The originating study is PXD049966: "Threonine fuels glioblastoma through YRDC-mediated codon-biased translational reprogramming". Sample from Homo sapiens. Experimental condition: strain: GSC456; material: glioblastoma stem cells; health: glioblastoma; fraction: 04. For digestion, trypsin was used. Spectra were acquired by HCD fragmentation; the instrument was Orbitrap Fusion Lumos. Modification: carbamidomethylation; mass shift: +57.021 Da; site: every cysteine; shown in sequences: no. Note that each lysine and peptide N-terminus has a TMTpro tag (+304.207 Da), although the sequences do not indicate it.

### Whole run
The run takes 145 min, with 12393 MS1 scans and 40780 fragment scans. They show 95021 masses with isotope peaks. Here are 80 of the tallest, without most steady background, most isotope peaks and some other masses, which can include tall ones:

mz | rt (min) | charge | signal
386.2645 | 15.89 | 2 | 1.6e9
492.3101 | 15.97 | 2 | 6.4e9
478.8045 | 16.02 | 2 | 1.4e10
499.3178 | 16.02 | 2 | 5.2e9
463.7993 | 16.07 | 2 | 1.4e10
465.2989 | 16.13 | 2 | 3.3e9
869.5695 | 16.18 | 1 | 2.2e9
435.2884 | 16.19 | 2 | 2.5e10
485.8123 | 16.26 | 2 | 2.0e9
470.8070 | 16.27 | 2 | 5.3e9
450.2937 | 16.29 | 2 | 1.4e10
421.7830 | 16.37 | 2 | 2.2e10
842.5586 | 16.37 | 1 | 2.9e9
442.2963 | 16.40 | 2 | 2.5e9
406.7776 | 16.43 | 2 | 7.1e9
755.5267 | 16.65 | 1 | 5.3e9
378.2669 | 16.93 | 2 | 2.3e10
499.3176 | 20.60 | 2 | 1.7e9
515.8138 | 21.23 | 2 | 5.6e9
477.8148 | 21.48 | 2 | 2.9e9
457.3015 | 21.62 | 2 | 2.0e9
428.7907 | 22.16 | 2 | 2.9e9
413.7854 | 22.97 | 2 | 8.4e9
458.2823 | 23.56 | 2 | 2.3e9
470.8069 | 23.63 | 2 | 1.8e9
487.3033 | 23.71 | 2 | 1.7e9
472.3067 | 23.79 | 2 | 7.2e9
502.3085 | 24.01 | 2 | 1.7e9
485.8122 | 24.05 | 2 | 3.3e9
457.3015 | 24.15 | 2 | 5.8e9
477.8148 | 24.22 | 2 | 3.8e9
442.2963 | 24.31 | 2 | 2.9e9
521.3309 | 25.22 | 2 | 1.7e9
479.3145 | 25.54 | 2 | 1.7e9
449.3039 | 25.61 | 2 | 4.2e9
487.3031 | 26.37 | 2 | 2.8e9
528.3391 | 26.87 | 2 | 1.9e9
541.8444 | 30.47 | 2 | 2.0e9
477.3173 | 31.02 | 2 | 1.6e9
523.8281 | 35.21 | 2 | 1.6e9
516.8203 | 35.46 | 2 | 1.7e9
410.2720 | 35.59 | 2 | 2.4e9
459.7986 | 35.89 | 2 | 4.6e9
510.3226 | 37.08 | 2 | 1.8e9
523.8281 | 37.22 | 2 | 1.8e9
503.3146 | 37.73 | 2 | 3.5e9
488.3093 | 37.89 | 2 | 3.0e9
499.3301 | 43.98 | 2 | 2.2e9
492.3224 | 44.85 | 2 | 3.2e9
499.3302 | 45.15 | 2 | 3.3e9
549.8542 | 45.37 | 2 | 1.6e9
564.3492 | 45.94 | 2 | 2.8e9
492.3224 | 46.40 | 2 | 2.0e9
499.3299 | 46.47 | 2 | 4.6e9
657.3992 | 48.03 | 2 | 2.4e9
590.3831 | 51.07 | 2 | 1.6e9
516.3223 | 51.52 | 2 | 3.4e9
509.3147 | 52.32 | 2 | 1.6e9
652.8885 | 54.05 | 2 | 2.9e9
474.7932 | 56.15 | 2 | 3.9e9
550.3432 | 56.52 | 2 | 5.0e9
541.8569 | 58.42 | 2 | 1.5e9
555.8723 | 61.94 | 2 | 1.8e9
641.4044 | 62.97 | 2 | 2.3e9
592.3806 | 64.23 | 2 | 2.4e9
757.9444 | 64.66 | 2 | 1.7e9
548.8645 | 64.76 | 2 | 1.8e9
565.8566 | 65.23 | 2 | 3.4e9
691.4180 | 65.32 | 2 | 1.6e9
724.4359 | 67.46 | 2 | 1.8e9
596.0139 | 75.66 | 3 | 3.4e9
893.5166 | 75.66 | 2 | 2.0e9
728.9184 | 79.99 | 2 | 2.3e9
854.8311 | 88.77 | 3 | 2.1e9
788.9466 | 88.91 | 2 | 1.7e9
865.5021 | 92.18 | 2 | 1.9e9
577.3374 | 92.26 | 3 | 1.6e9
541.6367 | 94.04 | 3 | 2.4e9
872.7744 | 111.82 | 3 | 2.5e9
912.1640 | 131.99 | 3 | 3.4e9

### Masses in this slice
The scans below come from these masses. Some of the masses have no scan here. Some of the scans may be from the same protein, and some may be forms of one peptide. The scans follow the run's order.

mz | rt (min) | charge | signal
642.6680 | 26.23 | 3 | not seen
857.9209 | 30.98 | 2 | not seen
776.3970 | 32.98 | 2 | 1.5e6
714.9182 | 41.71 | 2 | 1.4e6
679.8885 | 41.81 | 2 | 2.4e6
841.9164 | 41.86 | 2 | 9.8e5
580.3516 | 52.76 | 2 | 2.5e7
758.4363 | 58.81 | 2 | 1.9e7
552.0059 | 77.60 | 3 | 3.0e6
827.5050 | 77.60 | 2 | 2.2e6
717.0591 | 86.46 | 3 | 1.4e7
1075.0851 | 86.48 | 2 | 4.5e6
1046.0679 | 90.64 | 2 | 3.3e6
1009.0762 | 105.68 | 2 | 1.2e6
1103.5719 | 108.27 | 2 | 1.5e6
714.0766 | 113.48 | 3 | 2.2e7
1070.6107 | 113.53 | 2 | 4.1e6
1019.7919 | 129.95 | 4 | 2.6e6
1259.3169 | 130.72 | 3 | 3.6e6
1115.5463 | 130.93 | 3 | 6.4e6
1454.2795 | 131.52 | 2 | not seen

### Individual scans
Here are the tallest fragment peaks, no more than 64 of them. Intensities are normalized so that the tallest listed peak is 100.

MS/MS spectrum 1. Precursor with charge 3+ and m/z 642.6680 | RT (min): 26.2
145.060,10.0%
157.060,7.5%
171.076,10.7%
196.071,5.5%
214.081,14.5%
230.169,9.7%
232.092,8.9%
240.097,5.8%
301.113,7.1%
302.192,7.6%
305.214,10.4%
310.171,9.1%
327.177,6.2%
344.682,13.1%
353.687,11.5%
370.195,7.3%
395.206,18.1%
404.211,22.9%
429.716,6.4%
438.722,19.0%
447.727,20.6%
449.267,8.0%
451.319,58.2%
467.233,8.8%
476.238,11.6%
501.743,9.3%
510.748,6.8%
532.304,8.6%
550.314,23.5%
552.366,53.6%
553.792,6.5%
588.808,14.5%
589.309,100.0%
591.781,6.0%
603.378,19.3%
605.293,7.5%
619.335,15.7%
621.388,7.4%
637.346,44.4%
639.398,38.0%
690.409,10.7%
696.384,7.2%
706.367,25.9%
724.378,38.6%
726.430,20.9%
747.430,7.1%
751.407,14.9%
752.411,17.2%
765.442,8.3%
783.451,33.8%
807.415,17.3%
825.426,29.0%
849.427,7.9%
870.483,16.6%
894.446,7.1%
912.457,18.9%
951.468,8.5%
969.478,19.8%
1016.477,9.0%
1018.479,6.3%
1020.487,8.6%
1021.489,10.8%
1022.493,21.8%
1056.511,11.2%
Peptide matches:
- GSTSSTSGSSGSSTK (99%)
Source protein: SAFB-like transcription modulator (SLTM, Q9NWH9)
Fragment ions: 451.319 = y1, 552.366 = y2, 639.398 = y3, 726.430 = y4, 783.451 = y5, 870.483 = y6, 449.267 = b2, 550.314 = b3, 637.346 = b4, 724.378 = b5, 825.426 = b6, 912.457 = b7, 969.478 = b8, 1056.511 = b9, 621.388 = y3-H2O, 765.442 = y5-H2O, 532.304 = b3-H2O, 619.335 = b4-H2O, 706.367 = b5-H2O, 807.415 = b6-H2O, 894.446 = b7-H2O, 951.468 = b8-H2O, 696.384 = a5, 145.060 = SG internal, 214.081 = SGS-H2O internal, 232.092 = SGS internal, 305.214 = tag ion

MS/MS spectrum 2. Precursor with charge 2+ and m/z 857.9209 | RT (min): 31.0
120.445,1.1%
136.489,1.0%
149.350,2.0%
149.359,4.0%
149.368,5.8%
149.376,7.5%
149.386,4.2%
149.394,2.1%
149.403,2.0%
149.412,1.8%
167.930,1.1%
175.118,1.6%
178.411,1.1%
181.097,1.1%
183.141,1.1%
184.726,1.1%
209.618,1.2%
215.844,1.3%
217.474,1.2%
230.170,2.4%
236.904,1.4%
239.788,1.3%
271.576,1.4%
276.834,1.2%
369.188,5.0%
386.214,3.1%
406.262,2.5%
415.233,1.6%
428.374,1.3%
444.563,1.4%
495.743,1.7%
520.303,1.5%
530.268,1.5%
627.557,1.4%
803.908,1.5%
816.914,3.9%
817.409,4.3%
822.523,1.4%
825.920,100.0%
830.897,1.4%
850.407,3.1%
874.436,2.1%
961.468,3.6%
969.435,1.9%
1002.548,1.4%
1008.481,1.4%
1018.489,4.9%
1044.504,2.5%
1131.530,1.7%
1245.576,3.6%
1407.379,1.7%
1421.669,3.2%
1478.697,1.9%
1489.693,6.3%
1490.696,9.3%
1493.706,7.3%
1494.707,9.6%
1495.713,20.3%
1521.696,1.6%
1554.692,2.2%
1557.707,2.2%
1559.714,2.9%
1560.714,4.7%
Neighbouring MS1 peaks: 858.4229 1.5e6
Peptide matches:
- TNSM[+15.9949]SSSGLGSPNR (90%)
Source protein: CCR4-NOT transcription complex subunit 2 (CNOT2, Q9NZN8)
Fragment ions: 175.118 = y1, 386.214 = y3, 530.268 = y5, 874.436 = y9, 961.468 = y10, 406.262 = b1, 520.303 = b2, 369.188 = y3-NH3, 1044.504 = y11-CH4SO, 1131.530 = y12-CH4SO, 1245.576 = y13-CH4SO, 825.920 = p-CH4SO²⁺

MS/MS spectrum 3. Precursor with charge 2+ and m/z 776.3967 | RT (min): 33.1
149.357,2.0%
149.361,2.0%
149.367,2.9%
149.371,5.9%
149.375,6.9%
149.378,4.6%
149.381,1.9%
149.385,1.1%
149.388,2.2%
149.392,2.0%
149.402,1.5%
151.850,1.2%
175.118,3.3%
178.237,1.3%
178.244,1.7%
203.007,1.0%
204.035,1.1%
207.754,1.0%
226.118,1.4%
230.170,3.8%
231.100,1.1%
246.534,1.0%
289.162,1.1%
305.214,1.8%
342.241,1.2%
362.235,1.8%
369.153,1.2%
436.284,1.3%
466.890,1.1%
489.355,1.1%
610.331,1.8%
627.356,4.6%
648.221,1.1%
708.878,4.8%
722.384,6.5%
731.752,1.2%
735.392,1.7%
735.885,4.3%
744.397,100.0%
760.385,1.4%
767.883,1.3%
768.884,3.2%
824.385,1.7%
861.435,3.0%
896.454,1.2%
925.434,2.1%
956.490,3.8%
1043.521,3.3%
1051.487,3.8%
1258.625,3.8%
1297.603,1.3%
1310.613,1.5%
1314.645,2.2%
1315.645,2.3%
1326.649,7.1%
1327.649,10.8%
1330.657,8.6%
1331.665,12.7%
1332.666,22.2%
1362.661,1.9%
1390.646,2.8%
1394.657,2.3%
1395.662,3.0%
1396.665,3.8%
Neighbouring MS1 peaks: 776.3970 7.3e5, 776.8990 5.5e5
Peptide matches:
- GM[+15.9949]SNNTPQLNR (90%)
Source protein: CCR4-NOT transcription complex subunit 2 (CNOT2, Q9NZN8)
Fragment ions: 175.118 = y1, 289.162 = y2, 627.356 = y5, 956.490 = y8, 1043.521 = y9, 362.235 = b1, 824.385 = b5, 925.434 = b6, 610.331 = y5-NH3, 760.385 = b5-CH4SO, 861.435 = b6-CH4SO, 744.397 = p-CH4SO²⁺, 767.883 = p-NH3²⁺, 305.214 = tag ion

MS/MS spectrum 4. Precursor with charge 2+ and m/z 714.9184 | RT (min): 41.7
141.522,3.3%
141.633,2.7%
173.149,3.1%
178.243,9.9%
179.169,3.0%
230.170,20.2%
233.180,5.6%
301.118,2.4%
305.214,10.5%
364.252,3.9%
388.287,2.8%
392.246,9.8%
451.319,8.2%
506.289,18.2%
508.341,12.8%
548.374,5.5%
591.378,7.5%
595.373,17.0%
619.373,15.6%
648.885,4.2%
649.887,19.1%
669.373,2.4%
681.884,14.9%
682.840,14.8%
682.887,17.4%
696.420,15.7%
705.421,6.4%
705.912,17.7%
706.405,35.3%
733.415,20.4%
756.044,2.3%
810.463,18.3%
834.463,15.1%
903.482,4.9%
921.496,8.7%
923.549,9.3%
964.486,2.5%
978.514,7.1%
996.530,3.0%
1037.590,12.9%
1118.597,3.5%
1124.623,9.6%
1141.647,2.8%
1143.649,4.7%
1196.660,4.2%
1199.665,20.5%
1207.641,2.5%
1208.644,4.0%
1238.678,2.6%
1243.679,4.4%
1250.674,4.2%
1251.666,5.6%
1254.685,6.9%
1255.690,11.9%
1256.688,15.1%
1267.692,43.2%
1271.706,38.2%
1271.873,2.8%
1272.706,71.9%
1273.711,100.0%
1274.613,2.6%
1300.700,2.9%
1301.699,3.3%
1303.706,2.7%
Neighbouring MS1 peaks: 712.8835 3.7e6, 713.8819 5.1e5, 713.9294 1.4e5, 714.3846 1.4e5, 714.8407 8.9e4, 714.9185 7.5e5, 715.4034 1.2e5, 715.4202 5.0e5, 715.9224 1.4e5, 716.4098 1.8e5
Peptide matches:
- SNLNTSGK (99%)
Source protein: CCR4-NOT transcription complex subunit 2 (CNOT2, Q9NZN8)
Fragment ions: 451.319 = y1, 508.341 = y2, 595.373 = y3, 696.420 = y4, 810.463 = y5, 923.549 = y6, 1037.590 = y7, 392.246 = b1, 506.289 = b2, 619.373 = b3, 733.415 = b4, 834.463 = b5, 921.496 = b6, 978.514 = b7, 903.482 = b6-H2O, 364.252 = a1, 591.378 = a3, 705.421 = a4, 705.912 = p-H2O²⁺, 706.405 = p-NH3²⁺, 305.214 = tag ion

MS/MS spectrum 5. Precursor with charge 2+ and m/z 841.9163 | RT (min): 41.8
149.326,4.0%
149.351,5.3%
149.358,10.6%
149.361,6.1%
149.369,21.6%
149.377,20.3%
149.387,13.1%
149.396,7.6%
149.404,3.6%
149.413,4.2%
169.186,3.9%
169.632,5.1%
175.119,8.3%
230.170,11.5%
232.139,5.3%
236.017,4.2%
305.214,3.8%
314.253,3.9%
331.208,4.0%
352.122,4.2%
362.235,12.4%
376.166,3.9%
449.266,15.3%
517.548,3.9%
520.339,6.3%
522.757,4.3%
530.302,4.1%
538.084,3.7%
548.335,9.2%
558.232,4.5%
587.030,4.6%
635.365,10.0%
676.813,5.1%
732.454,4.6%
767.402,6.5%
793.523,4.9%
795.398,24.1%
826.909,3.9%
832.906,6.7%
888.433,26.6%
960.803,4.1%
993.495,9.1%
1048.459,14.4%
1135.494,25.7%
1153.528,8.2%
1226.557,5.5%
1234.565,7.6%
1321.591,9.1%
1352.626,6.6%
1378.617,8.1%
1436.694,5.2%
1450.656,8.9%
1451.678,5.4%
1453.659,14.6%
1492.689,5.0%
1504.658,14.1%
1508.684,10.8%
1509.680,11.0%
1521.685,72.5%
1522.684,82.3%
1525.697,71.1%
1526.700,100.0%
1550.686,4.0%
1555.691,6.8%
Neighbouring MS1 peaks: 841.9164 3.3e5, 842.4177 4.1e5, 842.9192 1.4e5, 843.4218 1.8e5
Peptide matches:
- GSVSCPTCQAVGR (99%)
Source protein: Zinc finger protein 512 (ZNF512, Q96ME7)
Fragment ions: 175.119 = y1, 232.139 = y2, 331.208 = y3, 530.302 = y5, 888.433 = y8, 1048.459 = y9, 1135.494 = y10, 1234.565 = y11, 1321.591 = y12, 362.235 = b1, 449.266 = b2, 548.335 = b3, 635.365 = b4, 795.398 = b5, 993.495 = b7, 1153.528 = b8, 1352.626 = b10, 1451.678 = b11, 520.339 = a3, 767.402 = a5, 832.906 = p-H2O²⁺, 558.232 = PTCQA internal, 305.214 = tag ion

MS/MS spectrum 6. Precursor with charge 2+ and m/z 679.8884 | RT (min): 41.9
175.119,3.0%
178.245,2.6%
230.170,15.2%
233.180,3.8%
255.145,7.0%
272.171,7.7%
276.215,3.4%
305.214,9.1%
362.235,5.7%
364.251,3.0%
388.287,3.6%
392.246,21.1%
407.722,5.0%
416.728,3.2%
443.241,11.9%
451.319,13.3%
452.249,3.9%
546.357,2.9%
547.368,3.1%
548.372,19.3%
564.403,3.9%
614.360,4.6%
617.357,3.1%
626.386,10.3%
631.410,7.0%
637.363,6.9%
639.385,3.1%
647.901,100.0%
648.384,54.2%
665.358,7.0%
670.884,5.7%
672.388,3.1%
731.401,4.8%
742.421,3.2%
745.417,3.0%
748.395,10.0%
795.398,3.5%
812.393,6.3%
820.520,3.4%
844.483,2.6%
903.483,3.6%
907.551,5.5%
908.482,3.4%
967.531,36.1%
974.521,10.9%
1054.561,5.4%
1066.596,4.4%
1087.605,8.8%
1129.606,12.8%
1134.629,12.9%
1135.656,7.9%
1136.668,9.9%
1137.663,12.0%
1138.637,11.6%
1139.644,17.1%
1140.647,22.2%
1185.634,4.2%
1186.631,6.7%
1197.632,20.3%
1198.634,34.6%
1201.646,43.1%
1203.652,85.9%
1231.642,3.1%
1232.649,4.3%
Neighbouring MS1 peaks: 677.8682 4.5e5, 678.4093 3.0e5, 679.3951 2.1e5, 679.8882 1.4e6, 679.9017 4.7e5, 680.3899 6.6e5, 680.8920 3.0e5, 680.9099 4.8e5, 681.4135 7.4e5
Peptide matches:
- SPQQSAALPR (99%)
Source protein: Condensin-2 complex subunit H2 (NCAPH2, Q6IBW4)
Fragment ions: 175.119 = y1, 272.171 = y2, 614.360 = y6, 742.421 = y7, 967.531 = y9, 392.246 = b1, 617.357 = b3, 745.417 = b4, 903.483 = b6, 974.521 = b7, 1087.605 = b8, 255.145 = y2-NH3, 364.251 = a1, 670.884 = p-H2O²⁺, 305.214 = tag ion

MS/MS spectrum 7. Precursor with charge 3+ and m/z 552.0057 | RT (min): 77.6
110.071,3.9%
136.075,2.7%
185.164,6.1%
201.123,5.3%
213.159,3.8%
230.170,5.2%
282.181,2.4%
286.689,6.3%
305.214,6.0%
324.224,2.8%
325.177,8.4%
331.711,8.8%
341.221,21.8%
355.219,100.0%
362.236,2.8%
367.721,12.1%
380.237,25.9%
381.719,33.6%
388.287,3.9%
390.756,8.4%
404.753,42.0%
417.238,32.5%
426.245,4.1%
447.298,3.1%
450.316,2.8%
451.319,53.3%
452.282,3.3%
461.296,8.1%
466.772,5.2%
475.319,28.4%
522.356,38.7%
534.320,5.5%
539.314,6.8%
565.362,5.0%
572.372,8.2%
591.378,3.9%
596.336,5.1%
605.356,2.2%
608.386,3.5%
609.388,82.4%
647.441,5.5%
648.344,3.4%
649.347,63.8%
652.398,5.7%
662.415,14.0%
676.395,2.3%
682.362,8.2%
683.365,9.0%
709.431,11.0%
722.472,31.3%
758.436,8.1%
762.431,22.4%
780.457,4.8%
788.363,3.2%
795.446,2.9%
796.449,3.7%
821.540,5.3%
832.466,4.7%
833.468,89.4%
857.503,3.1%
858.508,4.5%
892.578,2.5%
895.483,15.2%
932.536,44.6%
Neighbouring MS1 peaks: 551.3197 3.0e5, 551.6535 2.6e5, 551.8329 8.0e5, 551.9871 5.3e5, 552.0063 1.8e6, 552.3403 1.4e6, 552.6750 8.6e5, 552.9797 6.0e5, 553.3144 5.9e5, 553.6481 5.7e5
Peptide matches:
- TQDIAVISAK (99%)
Source protein: Conserved oligomeric Golgi complex subunit 7 (COG7, P83436)
Fragment ions: 451.319 = y1, 522.356 = y2, 609.388 = y3, 722.472 = y4, 821.540 = y5, 892.578 = y6, 534.320 = b2, 649.347 = b3, 762.431 = b4, 833.468 = b5, 932.536 = b6, 591.378 = y3-H2O, 185.164 = VI-CO internal, 201.123 = IS internal, 213.159 = VI internal, 305.214 = tag ion

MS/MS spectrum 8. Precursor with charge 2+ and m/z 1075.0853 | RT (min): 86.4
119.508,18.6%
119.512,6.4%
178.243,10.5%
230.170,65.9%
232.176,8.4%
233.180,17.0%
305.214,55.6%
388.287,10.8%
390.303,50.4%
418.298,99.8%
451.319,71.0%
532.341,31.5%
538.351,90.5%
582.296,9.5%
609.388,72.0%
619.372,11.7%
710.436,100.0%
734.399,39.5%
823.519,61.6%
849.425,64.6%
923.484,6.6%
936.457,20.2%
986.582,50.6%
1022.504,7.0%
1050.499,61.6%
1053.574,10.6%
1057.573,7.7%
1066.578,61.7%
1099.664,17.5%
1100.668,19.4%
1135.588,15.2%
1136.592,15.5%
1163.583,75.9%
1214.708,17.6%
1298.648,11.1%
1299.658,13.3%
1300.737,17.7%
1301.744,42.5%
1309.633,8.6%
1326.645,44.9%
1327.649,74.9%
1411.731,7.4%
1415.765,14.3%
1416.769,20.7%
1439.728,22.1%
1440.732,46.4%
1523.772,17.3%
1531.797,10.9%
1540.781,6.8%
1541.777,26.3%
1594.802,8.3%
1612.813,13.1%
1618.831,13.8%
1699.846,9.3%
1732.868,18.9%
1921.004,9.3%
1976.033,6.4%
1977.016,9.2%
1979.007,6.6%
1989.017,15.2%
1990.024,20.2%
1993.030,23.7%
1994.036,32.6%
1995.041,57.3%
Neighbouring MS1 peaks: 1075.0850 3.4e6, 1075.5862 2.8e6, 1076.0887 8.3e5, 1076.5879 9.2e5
Peptide matches:
- INSDDSNLYLTASK (99%)
Source protein: Ras-related protein Rab-34 (RAB34, Q9BZG1)
Fragment ions: 451.319 = y1, 538.351 = y2, 609.388 = y3, 710.436 = y4, 823.519 = y5, 986.582 = y6, 1099.664 = y7, 1300.737 = y9, 1415.765 = y10, 418.298 = b1, 532.341 = b2, 619.372 = b3, 734.399 = b4, 849.425 = b5, 936.457 = b6, 1050.499 = b7, 1163.583 = b8, 1326.645 = b9, 1439.728 = b10, 1540.781 = b11, 1594.802 = b12-NH3, 390.303 = a1, 1022.504 = a7, 1135.588 = a8, 1298.648 = a9, 1411.731 = a10, 1066.578 = p-NH3²⁺, 305.214 = tag ion, 1100.668 = y7+i, 1136.592 = a8+i, 1299.658 = a9+i, 1416.769 = y10+i

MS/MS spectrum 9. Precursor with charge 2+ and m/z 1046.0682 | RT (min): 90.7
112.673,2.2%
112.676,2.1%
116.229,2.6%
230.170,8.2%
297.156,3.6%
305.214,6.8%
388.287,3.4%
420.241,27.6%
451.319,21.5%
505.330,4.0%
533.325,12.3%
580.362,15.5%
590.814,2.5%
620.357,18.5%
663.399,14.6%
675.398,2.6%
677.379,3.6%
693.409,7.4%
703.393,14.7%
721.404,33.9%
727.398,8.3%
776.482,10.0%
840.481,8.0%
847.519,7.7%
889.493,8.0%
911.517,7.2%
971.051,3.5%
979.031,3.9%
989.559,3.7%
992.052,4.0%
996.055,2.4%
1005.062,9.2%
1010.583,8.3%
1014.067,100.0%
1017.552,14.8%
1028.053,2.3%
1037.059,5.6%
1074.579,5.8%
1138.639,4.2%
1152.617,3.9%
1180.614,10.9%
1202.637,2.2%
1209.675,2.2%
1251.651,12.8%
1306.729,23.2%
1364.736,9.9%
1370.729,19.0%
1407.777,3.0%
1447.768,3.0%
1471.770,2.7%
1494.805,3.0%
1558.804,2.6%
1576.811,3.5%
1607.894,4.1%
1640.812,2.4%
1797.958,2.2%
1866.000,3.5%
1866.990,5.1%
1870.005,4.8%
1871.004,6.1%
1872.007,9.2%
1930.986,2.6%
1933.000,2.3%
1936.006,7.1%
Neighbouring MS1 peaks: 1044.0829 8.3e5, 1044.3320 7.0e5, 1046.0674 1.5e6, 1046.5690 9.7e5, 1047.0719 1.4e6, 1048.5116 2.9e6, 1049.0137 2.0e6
Peptide matches:
- DLSTPAQYALM[+15.9949]EK (99%)
Source protein: Ras-related protein Rab-34 (RAB34, Q9BZG1)
Fragment ions: 451.319 = y1, 580.362 = y2, 727.398 = y3, 840.481 = y4, 911.517 = y5, 1074.579 = y6, 1202.637 = y7, 1370.729 = y9, 1471.770 = y10, 1558.804 = y11, 420.241 = b1, 533.325 = b2, 620.357 = b3, 721.404 = b4, 889.493 = b6, 1017.552 = b7, 1180.614 = b8, 1251.651 = b9, 1364.736 = b10, 1640.812 = b12, 663.399 = y3-CH4SO, 776.482 = y4-CH4SO, 847.519 = y5-CH4SO, 1010.583 = y6-CH4SO, 1138.639 = y7-CH4SO, 1209.675 = y8-CH4SO, 1306.729 = y9-CH4SO, 1407.777 = y10-CH4SO, 1494.805 = y11-CH4SO, 1607.894 = y12-CH4SO, 703.393 = b4-H2O, 1447.768 = b11-CH4SO, 1576.811 = b12-CH4SO, 505.330 = a2, 693.409 = a4, 989.559 = a7, 1152.617 = a8, 1014.067 = p-CH4SO²⁺, 1037.059 = p-H2O²⁺, 297.156 = PAQ internal, 305.214 = tag ion

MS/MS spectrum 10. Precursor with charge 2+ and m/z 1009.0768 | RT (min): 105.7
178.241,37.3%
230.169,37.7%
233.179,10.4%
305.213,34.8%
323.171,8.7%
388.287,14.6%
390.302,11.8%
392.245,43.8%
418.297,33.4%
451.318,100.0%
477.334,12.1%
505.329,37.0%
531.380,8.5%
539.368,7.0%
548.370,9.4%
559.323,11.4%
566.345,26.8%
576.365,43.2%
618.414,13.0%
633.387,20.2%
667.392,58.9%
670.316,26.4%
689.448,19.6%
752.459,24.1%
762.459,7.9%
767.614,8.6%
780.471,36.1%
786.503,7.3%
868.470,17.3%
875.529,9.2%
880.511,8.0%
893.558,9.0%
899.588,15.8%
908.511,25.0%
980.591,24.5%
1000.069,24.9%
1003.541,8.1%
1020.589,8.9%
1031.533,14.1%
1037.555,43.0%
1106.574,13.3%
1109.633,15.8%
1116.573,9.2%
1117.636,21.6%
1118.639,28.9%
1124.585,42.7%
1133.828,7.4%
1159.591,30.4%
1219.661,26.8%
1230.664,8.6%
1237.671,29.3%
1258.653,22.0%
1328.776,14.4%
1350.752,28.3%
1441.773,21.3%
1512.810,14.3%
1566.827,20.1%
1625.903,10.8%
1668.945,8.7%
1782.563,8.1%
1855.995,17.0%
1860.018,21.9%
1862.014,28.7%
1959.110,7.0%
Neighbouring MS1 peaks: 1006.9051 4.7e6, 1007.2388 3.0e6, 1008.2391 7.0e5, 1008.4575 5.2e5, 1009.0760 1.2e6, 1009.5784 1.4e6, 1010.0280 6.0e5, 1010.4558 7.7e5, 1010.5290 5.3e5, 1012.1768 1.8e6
Peptide matches:
- SLAGFQESILTDK (95%)
Source protein: Conserved oligomeric Golgi complex subunit 7 (COG7, P83436)
Fragment ions: 451.318 = y1, 566.345 = y2, 667.392 = y3, 893.558 = y5, 980.591 = y6, 1109.633 = y7, 1441.773 = y10, 1512.810 = y11, 1625.903 = y12, 392.245 = b1, 505.329 = b2, 576.365 = b3, 633.387 = b4, 908.511 = b6, 1037.555 = b7, 1124.585 = b8, 1237.671 = b9, 1350.752 = b10, 1566.827 = b12, 1106.574 = b8-H2O, 1219.661 = b9-H2O, 477.334 = a2, 548.370 = a3, 880.511 = a6, 1000.069 = p-H2O²⁺, 305.213 = tag ion

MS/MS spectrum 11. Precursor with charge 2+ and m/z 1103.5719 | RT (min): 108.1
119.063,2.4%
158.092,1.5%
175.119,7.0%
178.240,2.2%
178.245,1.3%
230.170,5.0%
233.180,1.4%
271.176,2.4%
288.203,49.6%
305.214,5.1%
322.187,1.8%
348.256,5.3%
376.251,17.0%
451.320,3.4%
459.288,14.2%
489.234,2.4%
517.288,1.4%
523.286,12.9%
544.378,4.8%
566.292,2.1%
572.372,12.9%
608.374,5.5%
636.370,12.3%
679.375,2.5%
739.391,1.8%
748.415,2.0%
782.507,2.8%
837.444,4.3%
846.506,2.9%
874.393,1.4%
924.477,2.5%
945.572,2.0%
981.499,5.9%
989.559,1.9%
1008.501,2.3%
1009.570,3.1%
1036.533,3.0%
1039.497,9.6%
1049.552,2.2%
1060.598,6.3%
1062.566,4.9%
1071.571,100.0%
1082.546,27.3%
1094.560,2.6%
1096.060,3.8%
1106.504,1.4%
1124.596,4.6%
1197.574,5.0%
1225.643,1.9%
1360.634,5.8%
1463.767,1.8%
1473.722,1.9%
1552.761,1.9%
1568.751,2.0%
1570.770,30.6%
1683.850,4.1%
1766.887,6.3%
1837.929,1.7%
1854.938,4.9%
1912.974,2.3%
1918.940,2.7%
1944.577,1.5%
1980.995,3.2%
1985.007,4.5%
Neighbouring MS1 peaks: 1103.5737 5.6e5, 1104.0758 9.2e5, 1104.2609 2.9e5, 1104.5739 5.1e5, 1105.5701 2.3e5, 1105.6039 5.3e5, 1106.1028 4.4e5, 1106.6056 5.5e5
Peptide matches:
- AM[+15.9949]LPLYDTGSGTIYDLR (99%)
Source protein: D-glucuronyl C5-epimerase (GLCE, O94923)
Fragment ions: 175.119 = y1, 288.203 = y2, 566.292 = y4, 679.375 = y5, 837.444 = y7, 924.477 = y8, 981.499 = y9, 1082.546 = y10, 1197.574 = y11, 1360.634 = y12, 1473.722 = y13, 1570.770 = y14, 1683.850 = y15, 376.251 = b1, 523.286 = b2, 636.370 = b3, 846.506 = b5, 1009.570 = b6, 1124.596 = b7, 1225.643 = b8, 1918.940 = b15, 158.092 = y1-NH3, 271.176 = y2-NH3, 1552.761 = y14-H2O, 1766.887 = y16-CH4SO, 459.288 = b2-CH4SO, 572.372 = b3-CH4SO, 782.507 = b5-CH4SO, 945.572 = b6-CH4SO, 1060.598 = b7-CH4SO, 1463.767 = b12-CH4SO, 1854.938 = b15-CH4SO, 348.256 = a1, 608.374 = a3, 1071.571 = p-CH4SO²⁺, 1094.560 = p-H2O²⁺, 489.234 = PLYD internal, 305.214 = tag ion

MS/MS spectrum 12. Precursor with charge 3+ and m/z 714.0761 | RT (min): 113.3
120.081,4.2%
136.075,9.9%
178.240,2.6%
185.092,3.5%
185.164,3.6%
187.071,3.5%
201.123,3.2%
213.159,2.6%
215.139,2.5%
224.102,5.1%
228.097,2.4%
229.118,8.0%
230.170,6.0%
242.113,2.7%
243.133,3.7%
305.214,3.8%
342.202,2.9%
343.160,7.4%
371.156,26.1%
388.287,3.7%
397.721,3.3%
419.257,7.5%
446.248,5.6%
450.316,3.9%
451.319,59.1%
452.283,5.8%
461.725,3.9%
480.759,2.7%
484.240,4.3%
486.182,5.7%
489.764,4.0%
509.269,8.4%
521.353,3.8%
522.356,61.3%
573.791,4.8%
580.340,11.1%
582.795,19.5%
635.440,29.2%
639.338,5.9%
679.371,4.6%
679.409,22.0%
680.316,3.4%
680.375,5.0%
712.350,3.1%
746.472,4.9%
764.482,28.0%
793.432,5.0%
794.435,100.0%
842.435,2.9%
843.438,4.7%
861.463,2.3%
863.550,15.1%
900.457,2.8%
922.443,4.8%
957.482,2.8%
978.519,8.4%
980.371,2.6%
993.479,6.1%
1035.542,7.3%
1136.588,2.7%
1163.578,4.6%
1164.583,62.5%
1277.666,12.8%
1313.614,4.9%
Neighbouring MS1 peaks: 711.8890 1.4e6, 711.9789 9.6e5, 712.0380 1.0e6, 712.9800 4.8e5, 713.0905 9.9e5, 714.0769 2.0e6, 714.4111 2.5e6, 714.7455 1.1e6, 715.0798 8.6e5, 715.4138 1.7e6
Peptide matches:
- FQVDPSGEIVELAK (99%)
Source protein: MYG1 exonuclease (MYG1, Q9HB07)
Fragment ions: 451.319 = y1, 522.356 = y2, 635.440 = y3, 764.482 = y4, 863.550 = y5, 452.283 = b1, 580.340 = b2, 679.409 = b3, 794.435 = b4, 978.519 = b6, 1035.542 = b7, 1164.583 = b8, 1277.666 = b9, 746.472 = y4-H2O, 1136.588 = a8, 185.092 = PS internal, 185.164 = IV-CO internal, 187.071 = GE internal, 201.123 = VE-CO internal, 213.159 = IV internal, 215.139 = EI-CO internal, 224.102 = PSG-H2O internal, 229.118 = VE internal, 242.113 = PSG internal, 243.133 = EI internal, 342.202 = EIV internal, 343.160 = QVD internal, 371.156 = PSGE internal, 484.240 = PSGEI internal, 120.081 = imm(F), 305.214 = tag ion

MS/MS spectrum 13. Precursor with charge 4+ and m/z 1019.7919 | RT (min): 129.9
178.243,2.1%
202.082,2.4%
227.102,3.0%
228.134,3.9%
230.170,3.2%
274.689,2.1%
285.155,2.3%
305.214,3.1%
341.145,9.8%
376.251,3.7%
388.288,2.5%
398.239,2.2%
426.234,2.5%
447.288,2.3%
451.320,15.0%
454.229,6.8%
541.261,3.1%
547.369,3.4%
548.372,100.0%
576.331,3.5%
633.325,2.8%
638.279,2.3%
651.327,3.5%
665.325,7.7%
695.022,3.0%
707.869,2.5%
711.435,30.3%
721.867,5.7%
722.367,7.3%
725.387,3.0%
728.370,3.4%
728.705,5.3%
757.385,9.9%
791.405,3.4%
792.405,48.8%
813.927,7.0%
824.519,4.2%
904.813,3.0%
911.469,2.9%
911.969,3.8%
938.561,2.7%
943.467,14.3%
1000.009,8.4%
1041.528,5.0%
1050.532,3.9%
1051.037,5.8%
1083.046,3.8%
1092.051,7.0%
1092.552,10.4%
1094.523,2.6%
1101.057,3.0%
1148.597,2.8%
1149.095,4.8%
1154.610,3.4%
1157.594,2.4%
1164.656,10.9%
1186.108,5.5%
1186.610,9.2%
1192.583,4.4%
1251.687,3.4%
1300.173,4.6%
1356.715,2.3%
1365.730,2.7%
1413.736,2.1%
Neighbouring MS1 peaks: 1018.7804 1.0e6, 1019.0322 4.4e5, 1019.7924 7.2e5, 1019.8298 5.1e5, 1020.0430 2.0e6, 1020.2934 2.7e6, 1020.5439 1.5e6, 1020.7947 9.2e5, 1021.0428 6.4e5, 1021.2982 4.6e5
Peptide matches:
- AAETDPGM[+15.9949]VHLALGSDLTTLGLNLNSPENLYPK (99%)
Source protein: CCR4-NOT transcription complex subunit 2 (CNOT2, Q9NZN8)
Fragment ions: 451.320 = y1, 548.372 = y2, 274.689 = y2²⁺, 711.435 = y3, 824.519 = y4, 938.561 = y5, 1164.656 = y7, 1251.687 = y8, 1365.730 = y9, 376.251 = b1, 447.288 = b2, 576.331 = b3, 792.405 = b5, 1192.583 = b9, 665.325 = b10²⁺, 721.867 = b11²⁺, 757.385 = b12²⁺, 813.927 = b13²⁺, 943.467 = b16²⁺, 1000.009 = b17²⁺, 1050.532 = b18²⁺, 1101.057 = b19²⁺, 1157.594 = b20²⁺, 1186.108 = b21²⁺, 1041.528 = b18-H2O²⁺, 1092.051 = b19-H2O²⁺, 1148.597 = b20-H2O²⁺, 202.082 = NS internal, 227.102 = PE internal, 228.134 = LN internal, 285.155 = GLN internal, 341.145 = PEN internal, 398.239 = LGLN internal, 454.229 = PENL internal, 651.327 = PGM[+15.9949]VHL internal, 305.214 = tag ion, 722.367 = b11²⁺+i, 1051.037 = b18²⁺+i, 1092.552 = b19-H2O²⁺+i, 1149.095 = b20-H2O²⁺+i, 1186.610 = b21²⁺+i

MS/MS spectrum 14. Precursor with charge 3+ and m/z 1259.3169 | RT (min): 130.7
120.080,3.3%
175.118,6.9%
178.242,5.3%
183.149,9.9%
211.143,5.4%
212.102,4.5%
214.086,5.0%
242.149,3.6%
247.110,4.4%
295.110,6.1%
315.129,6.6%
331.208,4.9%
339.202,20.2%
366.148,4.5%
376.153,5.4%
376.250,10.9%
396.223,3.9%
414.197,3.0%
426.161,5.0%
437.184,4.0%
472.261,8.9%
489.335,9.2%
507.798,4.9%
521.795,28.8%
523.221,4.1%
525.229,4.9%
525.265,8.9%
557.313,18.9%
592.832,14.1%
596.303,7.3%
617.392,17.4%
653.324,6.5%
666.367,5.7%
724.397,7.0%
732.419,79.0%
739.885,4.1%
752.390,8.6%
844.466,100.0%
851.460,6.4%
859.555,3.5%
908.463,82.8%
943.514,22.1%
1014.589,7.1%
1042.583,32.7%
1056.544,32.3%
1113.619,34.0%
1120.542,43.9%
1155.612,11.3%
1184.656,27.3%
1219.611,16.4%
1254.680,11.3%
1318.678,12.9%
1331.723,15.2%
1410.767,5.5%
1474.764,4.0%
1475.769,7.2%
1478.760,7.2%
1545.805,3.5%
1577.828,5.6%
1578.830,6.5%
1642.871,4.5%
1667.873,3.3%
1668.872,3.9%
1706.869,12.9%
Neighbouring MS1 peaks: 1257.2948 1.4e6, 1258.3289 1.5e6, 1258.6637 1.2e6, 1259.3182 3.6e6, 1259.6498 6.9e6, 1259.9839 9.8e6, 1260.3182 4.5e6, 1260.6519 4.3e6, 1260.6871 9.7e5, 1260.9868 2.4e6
Peptide matches:
- ALQDPNVAAFM[+15.9949]VEPIQGEAGVVVPDPGYLM[+15.9949]GVR (99%)
Source protein: Ornithine aminotransferase, mitochondrial (OAT, P04181)
Fragment ions: 175.118 = y1, 331.208 = y3, 908.463 = y8, 1120.542 = y10, 1219.611 = y11, 1318.678 = y12, 1474.764 = y14, 1545.805 = y15, 376.250 = b1, 489.335 = b2, 617.392 = b3, 732.419 = b4, 943.514 = b6, 1042.583 = b7, 1113.619 = b8, 1184.656 = b9, 1331.723 = b10, 1478.760 = b11, 1577.828 = b12, 1706.869 = b13, 844.466 = y8-CH4SO, 1056.544 = y10-CH4SO, 1155.612 = y11-CH4SO, 1254.680 = y12-CH4SO, 1410.767 = y14-CH4SO, 1667.873 = y17-CH4SO, 1642.871 = b13-CH4SO, 1014.589 = a7, 183.149 = PI-CO internal, 211.143 = PI internal, 212.102 = PN internal, 242.149 = LQ internal, 247.110 = M[+15.9949]V internal, 295.110 = FM[+15.9949] internal, 315.129 = QGE internal, 339.202 = PIQ internal, 366.148 = AFM[+15.9949] internal, 376.153 = M[+15.9949]VE internal, 396.223 = PIQG internal, 437.184 = AAFM[+15.9949] internal, 523.221 = FM[+15.9949]VE internal, 525.265 = PIQGE internal, 596.303 = PIQGEA internal, 120.080 = imm(F), 1475.769 = y14+i, 1578.830 = b12+i, 1668.872 = y17-CH4SO+i

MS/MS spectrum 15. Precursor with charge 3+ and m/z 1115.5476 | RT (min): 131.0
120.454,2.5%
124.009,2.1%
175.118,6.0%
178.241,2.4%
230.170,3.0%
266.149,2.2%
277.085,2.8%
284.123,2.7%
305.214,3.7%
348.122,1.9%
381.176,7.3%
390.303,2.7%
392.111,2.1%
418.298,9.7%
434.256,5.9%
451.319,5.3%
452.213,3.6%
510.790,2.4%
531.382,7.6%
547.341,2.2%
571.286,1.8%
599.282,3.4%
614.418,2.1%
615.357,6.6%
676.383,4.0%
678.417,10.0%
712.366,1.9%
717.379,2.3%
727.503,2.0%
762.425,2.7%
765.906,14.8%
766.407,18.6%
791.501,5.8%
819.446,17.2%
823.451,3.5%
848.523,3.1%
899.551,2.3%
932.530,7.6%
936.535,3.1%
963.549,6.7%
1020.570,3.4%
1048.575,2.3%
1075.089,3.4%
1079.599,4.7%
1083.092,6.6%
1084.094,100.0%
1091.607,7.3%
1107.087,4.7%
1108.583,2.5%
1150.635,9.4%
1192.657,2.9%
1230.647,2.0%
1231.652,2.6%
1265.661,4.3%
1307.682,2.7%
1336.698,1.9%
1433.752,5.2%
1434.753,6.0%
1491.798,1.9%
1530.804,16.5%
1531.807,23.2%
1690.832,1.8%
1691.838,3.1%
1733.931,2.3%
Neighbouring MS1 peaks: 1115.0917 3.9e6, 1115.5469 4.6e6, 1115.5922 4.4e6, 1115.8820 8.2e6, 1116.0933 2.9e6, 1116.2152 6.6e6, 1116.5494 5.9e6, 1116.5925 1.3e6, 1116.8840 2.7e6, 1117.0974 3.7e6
Peptide matches:
- IIM[+15.9949]IGDGATDM[+15.9949]EACPPADAFIGFGGNVIR (99%)
Source protein: Phosphoserine phosphatase (PSPH, P78330)
Fragment ions: 175.118 = y1, 615.357 = y6, 762.425 = y7, 819.446 = y8, 932.530 = y9, 1079.599 = y10, 1150.635 = y11, 1265.661 = y12, 1336.698 = y13, 1433.752 = y14, 717.379 = y14²⁺, 1530.804 = y15, 765.906 = y15²⁺, 1690.832 = y16, 418.298 = b1, 531.382 = b2, 678.417 = b3, 791.501 = b4, 848.523 = b5, 963.549 = b6, 1020.570 = b7, 1091.607 = b8, 1192.657 = b9, 1307.682 = b10, 614.418 = b3-CH4SO, 727.503 = b4-CH4SO, 899.551 = b6-CH4SO, 390.303 = a1, 266.149 = PPA internal, 284.123 = PAD internal, 348.122 = M[+15.9949]EA internal, 381.176 = PPAD internal, 392.111 = DM[+15.9949]E internal, 452.213 = PPADA internal, 599.282 = PPADAF internal, 305.214 = tag ion, 766.407 = y15²⁺+i, 1434.753 = y14+i, 1531.807 = y15+i, 1691.838 = y16+i

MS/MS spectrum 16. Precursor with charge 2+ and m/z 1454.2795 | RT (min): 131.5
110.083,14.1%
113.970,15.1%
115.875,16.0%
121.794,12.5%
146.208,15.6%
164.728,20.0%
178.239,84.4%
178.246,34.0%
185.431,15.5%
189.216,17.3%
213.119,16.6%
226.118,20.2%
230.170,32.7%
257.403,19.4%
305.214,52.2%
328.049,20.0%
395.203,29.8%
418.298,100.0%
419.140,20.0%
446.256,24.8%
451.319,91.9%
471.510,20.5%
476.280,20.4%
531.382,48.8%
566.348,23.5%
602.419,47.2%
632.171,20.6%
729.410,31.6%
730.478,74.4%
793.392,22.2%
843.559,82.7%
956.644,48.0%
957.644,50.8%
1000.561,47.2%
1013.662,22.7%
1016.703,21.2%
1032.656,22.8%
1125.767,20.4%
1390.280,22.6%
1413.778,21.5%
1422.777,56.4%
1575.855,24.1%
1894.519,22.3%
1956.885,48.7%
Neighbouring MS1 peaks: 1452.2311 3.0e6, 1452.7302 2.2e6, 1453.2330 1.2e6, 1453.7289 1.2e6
Peptide matches:
- LLAQLLGTSEEDSM[+15.9949]VGTLYDK (99%)
Source protein: MYG1 exonuclease (MYG1, Q9HB07)
Fragment ions: 451.319 = y1, 566.348 = y2, 729.410 = y3, 1000.561 = y6, 418.298 = b1, 531.382 = b2, 602.419 = b3, 730.478 = b4, 843.559 = b5, 956.644 = b6, 1013.662 = b7, 305.214 = tag ion, 957.644 = b6+i

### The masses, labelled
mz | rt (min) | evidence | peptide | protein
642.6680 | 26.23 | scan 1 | GSTSSTSGSSGSSTK | SLTM
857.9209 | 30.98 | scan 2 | TNSM[+15.9949]SSSGLGSPNR | CNOT2
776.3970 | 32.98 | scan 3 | GM[+15.9949]SNNTPQLNR | CNOT2
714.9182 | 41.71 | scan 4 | SNLNTSGK | CNOT2
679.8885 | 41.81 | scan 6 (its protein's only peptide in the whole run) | SPQQSAALPR | NCAPH2 (rests on one peptide)
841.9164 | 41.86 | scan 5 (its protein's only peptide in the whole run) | GSVSCPTCQAVGR | ZNF512 (rests on one peptide)
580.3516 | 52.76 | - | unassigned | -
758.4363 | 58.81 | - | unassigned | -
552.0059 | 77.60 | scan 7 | TQDIAVISAK | COG7
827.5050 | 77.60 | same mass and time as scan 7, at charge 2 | TQDIAVISAK | COG7
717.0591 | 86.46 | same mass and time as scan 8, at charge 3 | INSDDSNLYLTASK | RAB34
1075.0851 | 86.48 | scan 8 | INSDDSNLYLTASK | RAB34
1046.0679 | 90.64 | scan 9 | DLSTPAQYALM[+15.9949]EK | RAB34
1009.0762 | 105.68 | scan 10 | SLAGFQESILTDK | COG7
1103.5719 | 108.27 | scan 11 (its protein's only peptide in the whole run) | AM[+15.9949]LPLYDTGSGTIYDLR | GLCE (rests on one peptide)
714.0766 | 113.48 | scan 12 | FQVDPSGEIVELAK | MYG1
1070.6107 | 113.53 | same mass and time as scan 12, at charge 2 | FQVDPSGEIVELAK | MYG1
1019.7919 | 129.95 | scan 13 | AAETDPGM[+15.9949]VHLALGSDLTTLGLNLNSPENLYPK | CNOT2
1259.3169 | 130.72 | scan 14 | ALQDPNVAAFM[+15.9949]VEPIQGEAGVVVPDPGYLM[+15.9949]GVR | OAT
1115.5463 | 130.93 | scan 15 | IIM[+15.9949]IGDGATDM[+15.9949]EACPPADAFIGFGGNVIR | PSPH
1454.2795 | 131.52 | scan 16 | LLAQLLGTSEEDSM[+15.9949]VGTLYDK | MYG1

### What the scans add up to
- Scans 2, 3, 4 and 13: 4 peptides of CCR4-NOT transcription complex subunit 2 (CNOT2, Q9NZN8). These scans cover residues 88-98, 155-168, 300-307 and 366-398 of its 540 residues.
- Scans 7 and 10: 2 peptides of Conserved oligomeric Golgi complex subunit 7 (COG7, P83436). These scans cover residues 144-153 and 509-521 of its 770 residues.
- Scans 8 and 9: 2 peptides of Ras-related protein Rab-34 (RAB34, Q9BZG1). These scans cover residues 169-181 and 239-252 of its 259 residues.
- Scans 12 and 16: 2 peptides of MYG1 exonuclease (MYG1, Q9HB07). These scans cover residues 143-163 and 254-267 of its 376 residues.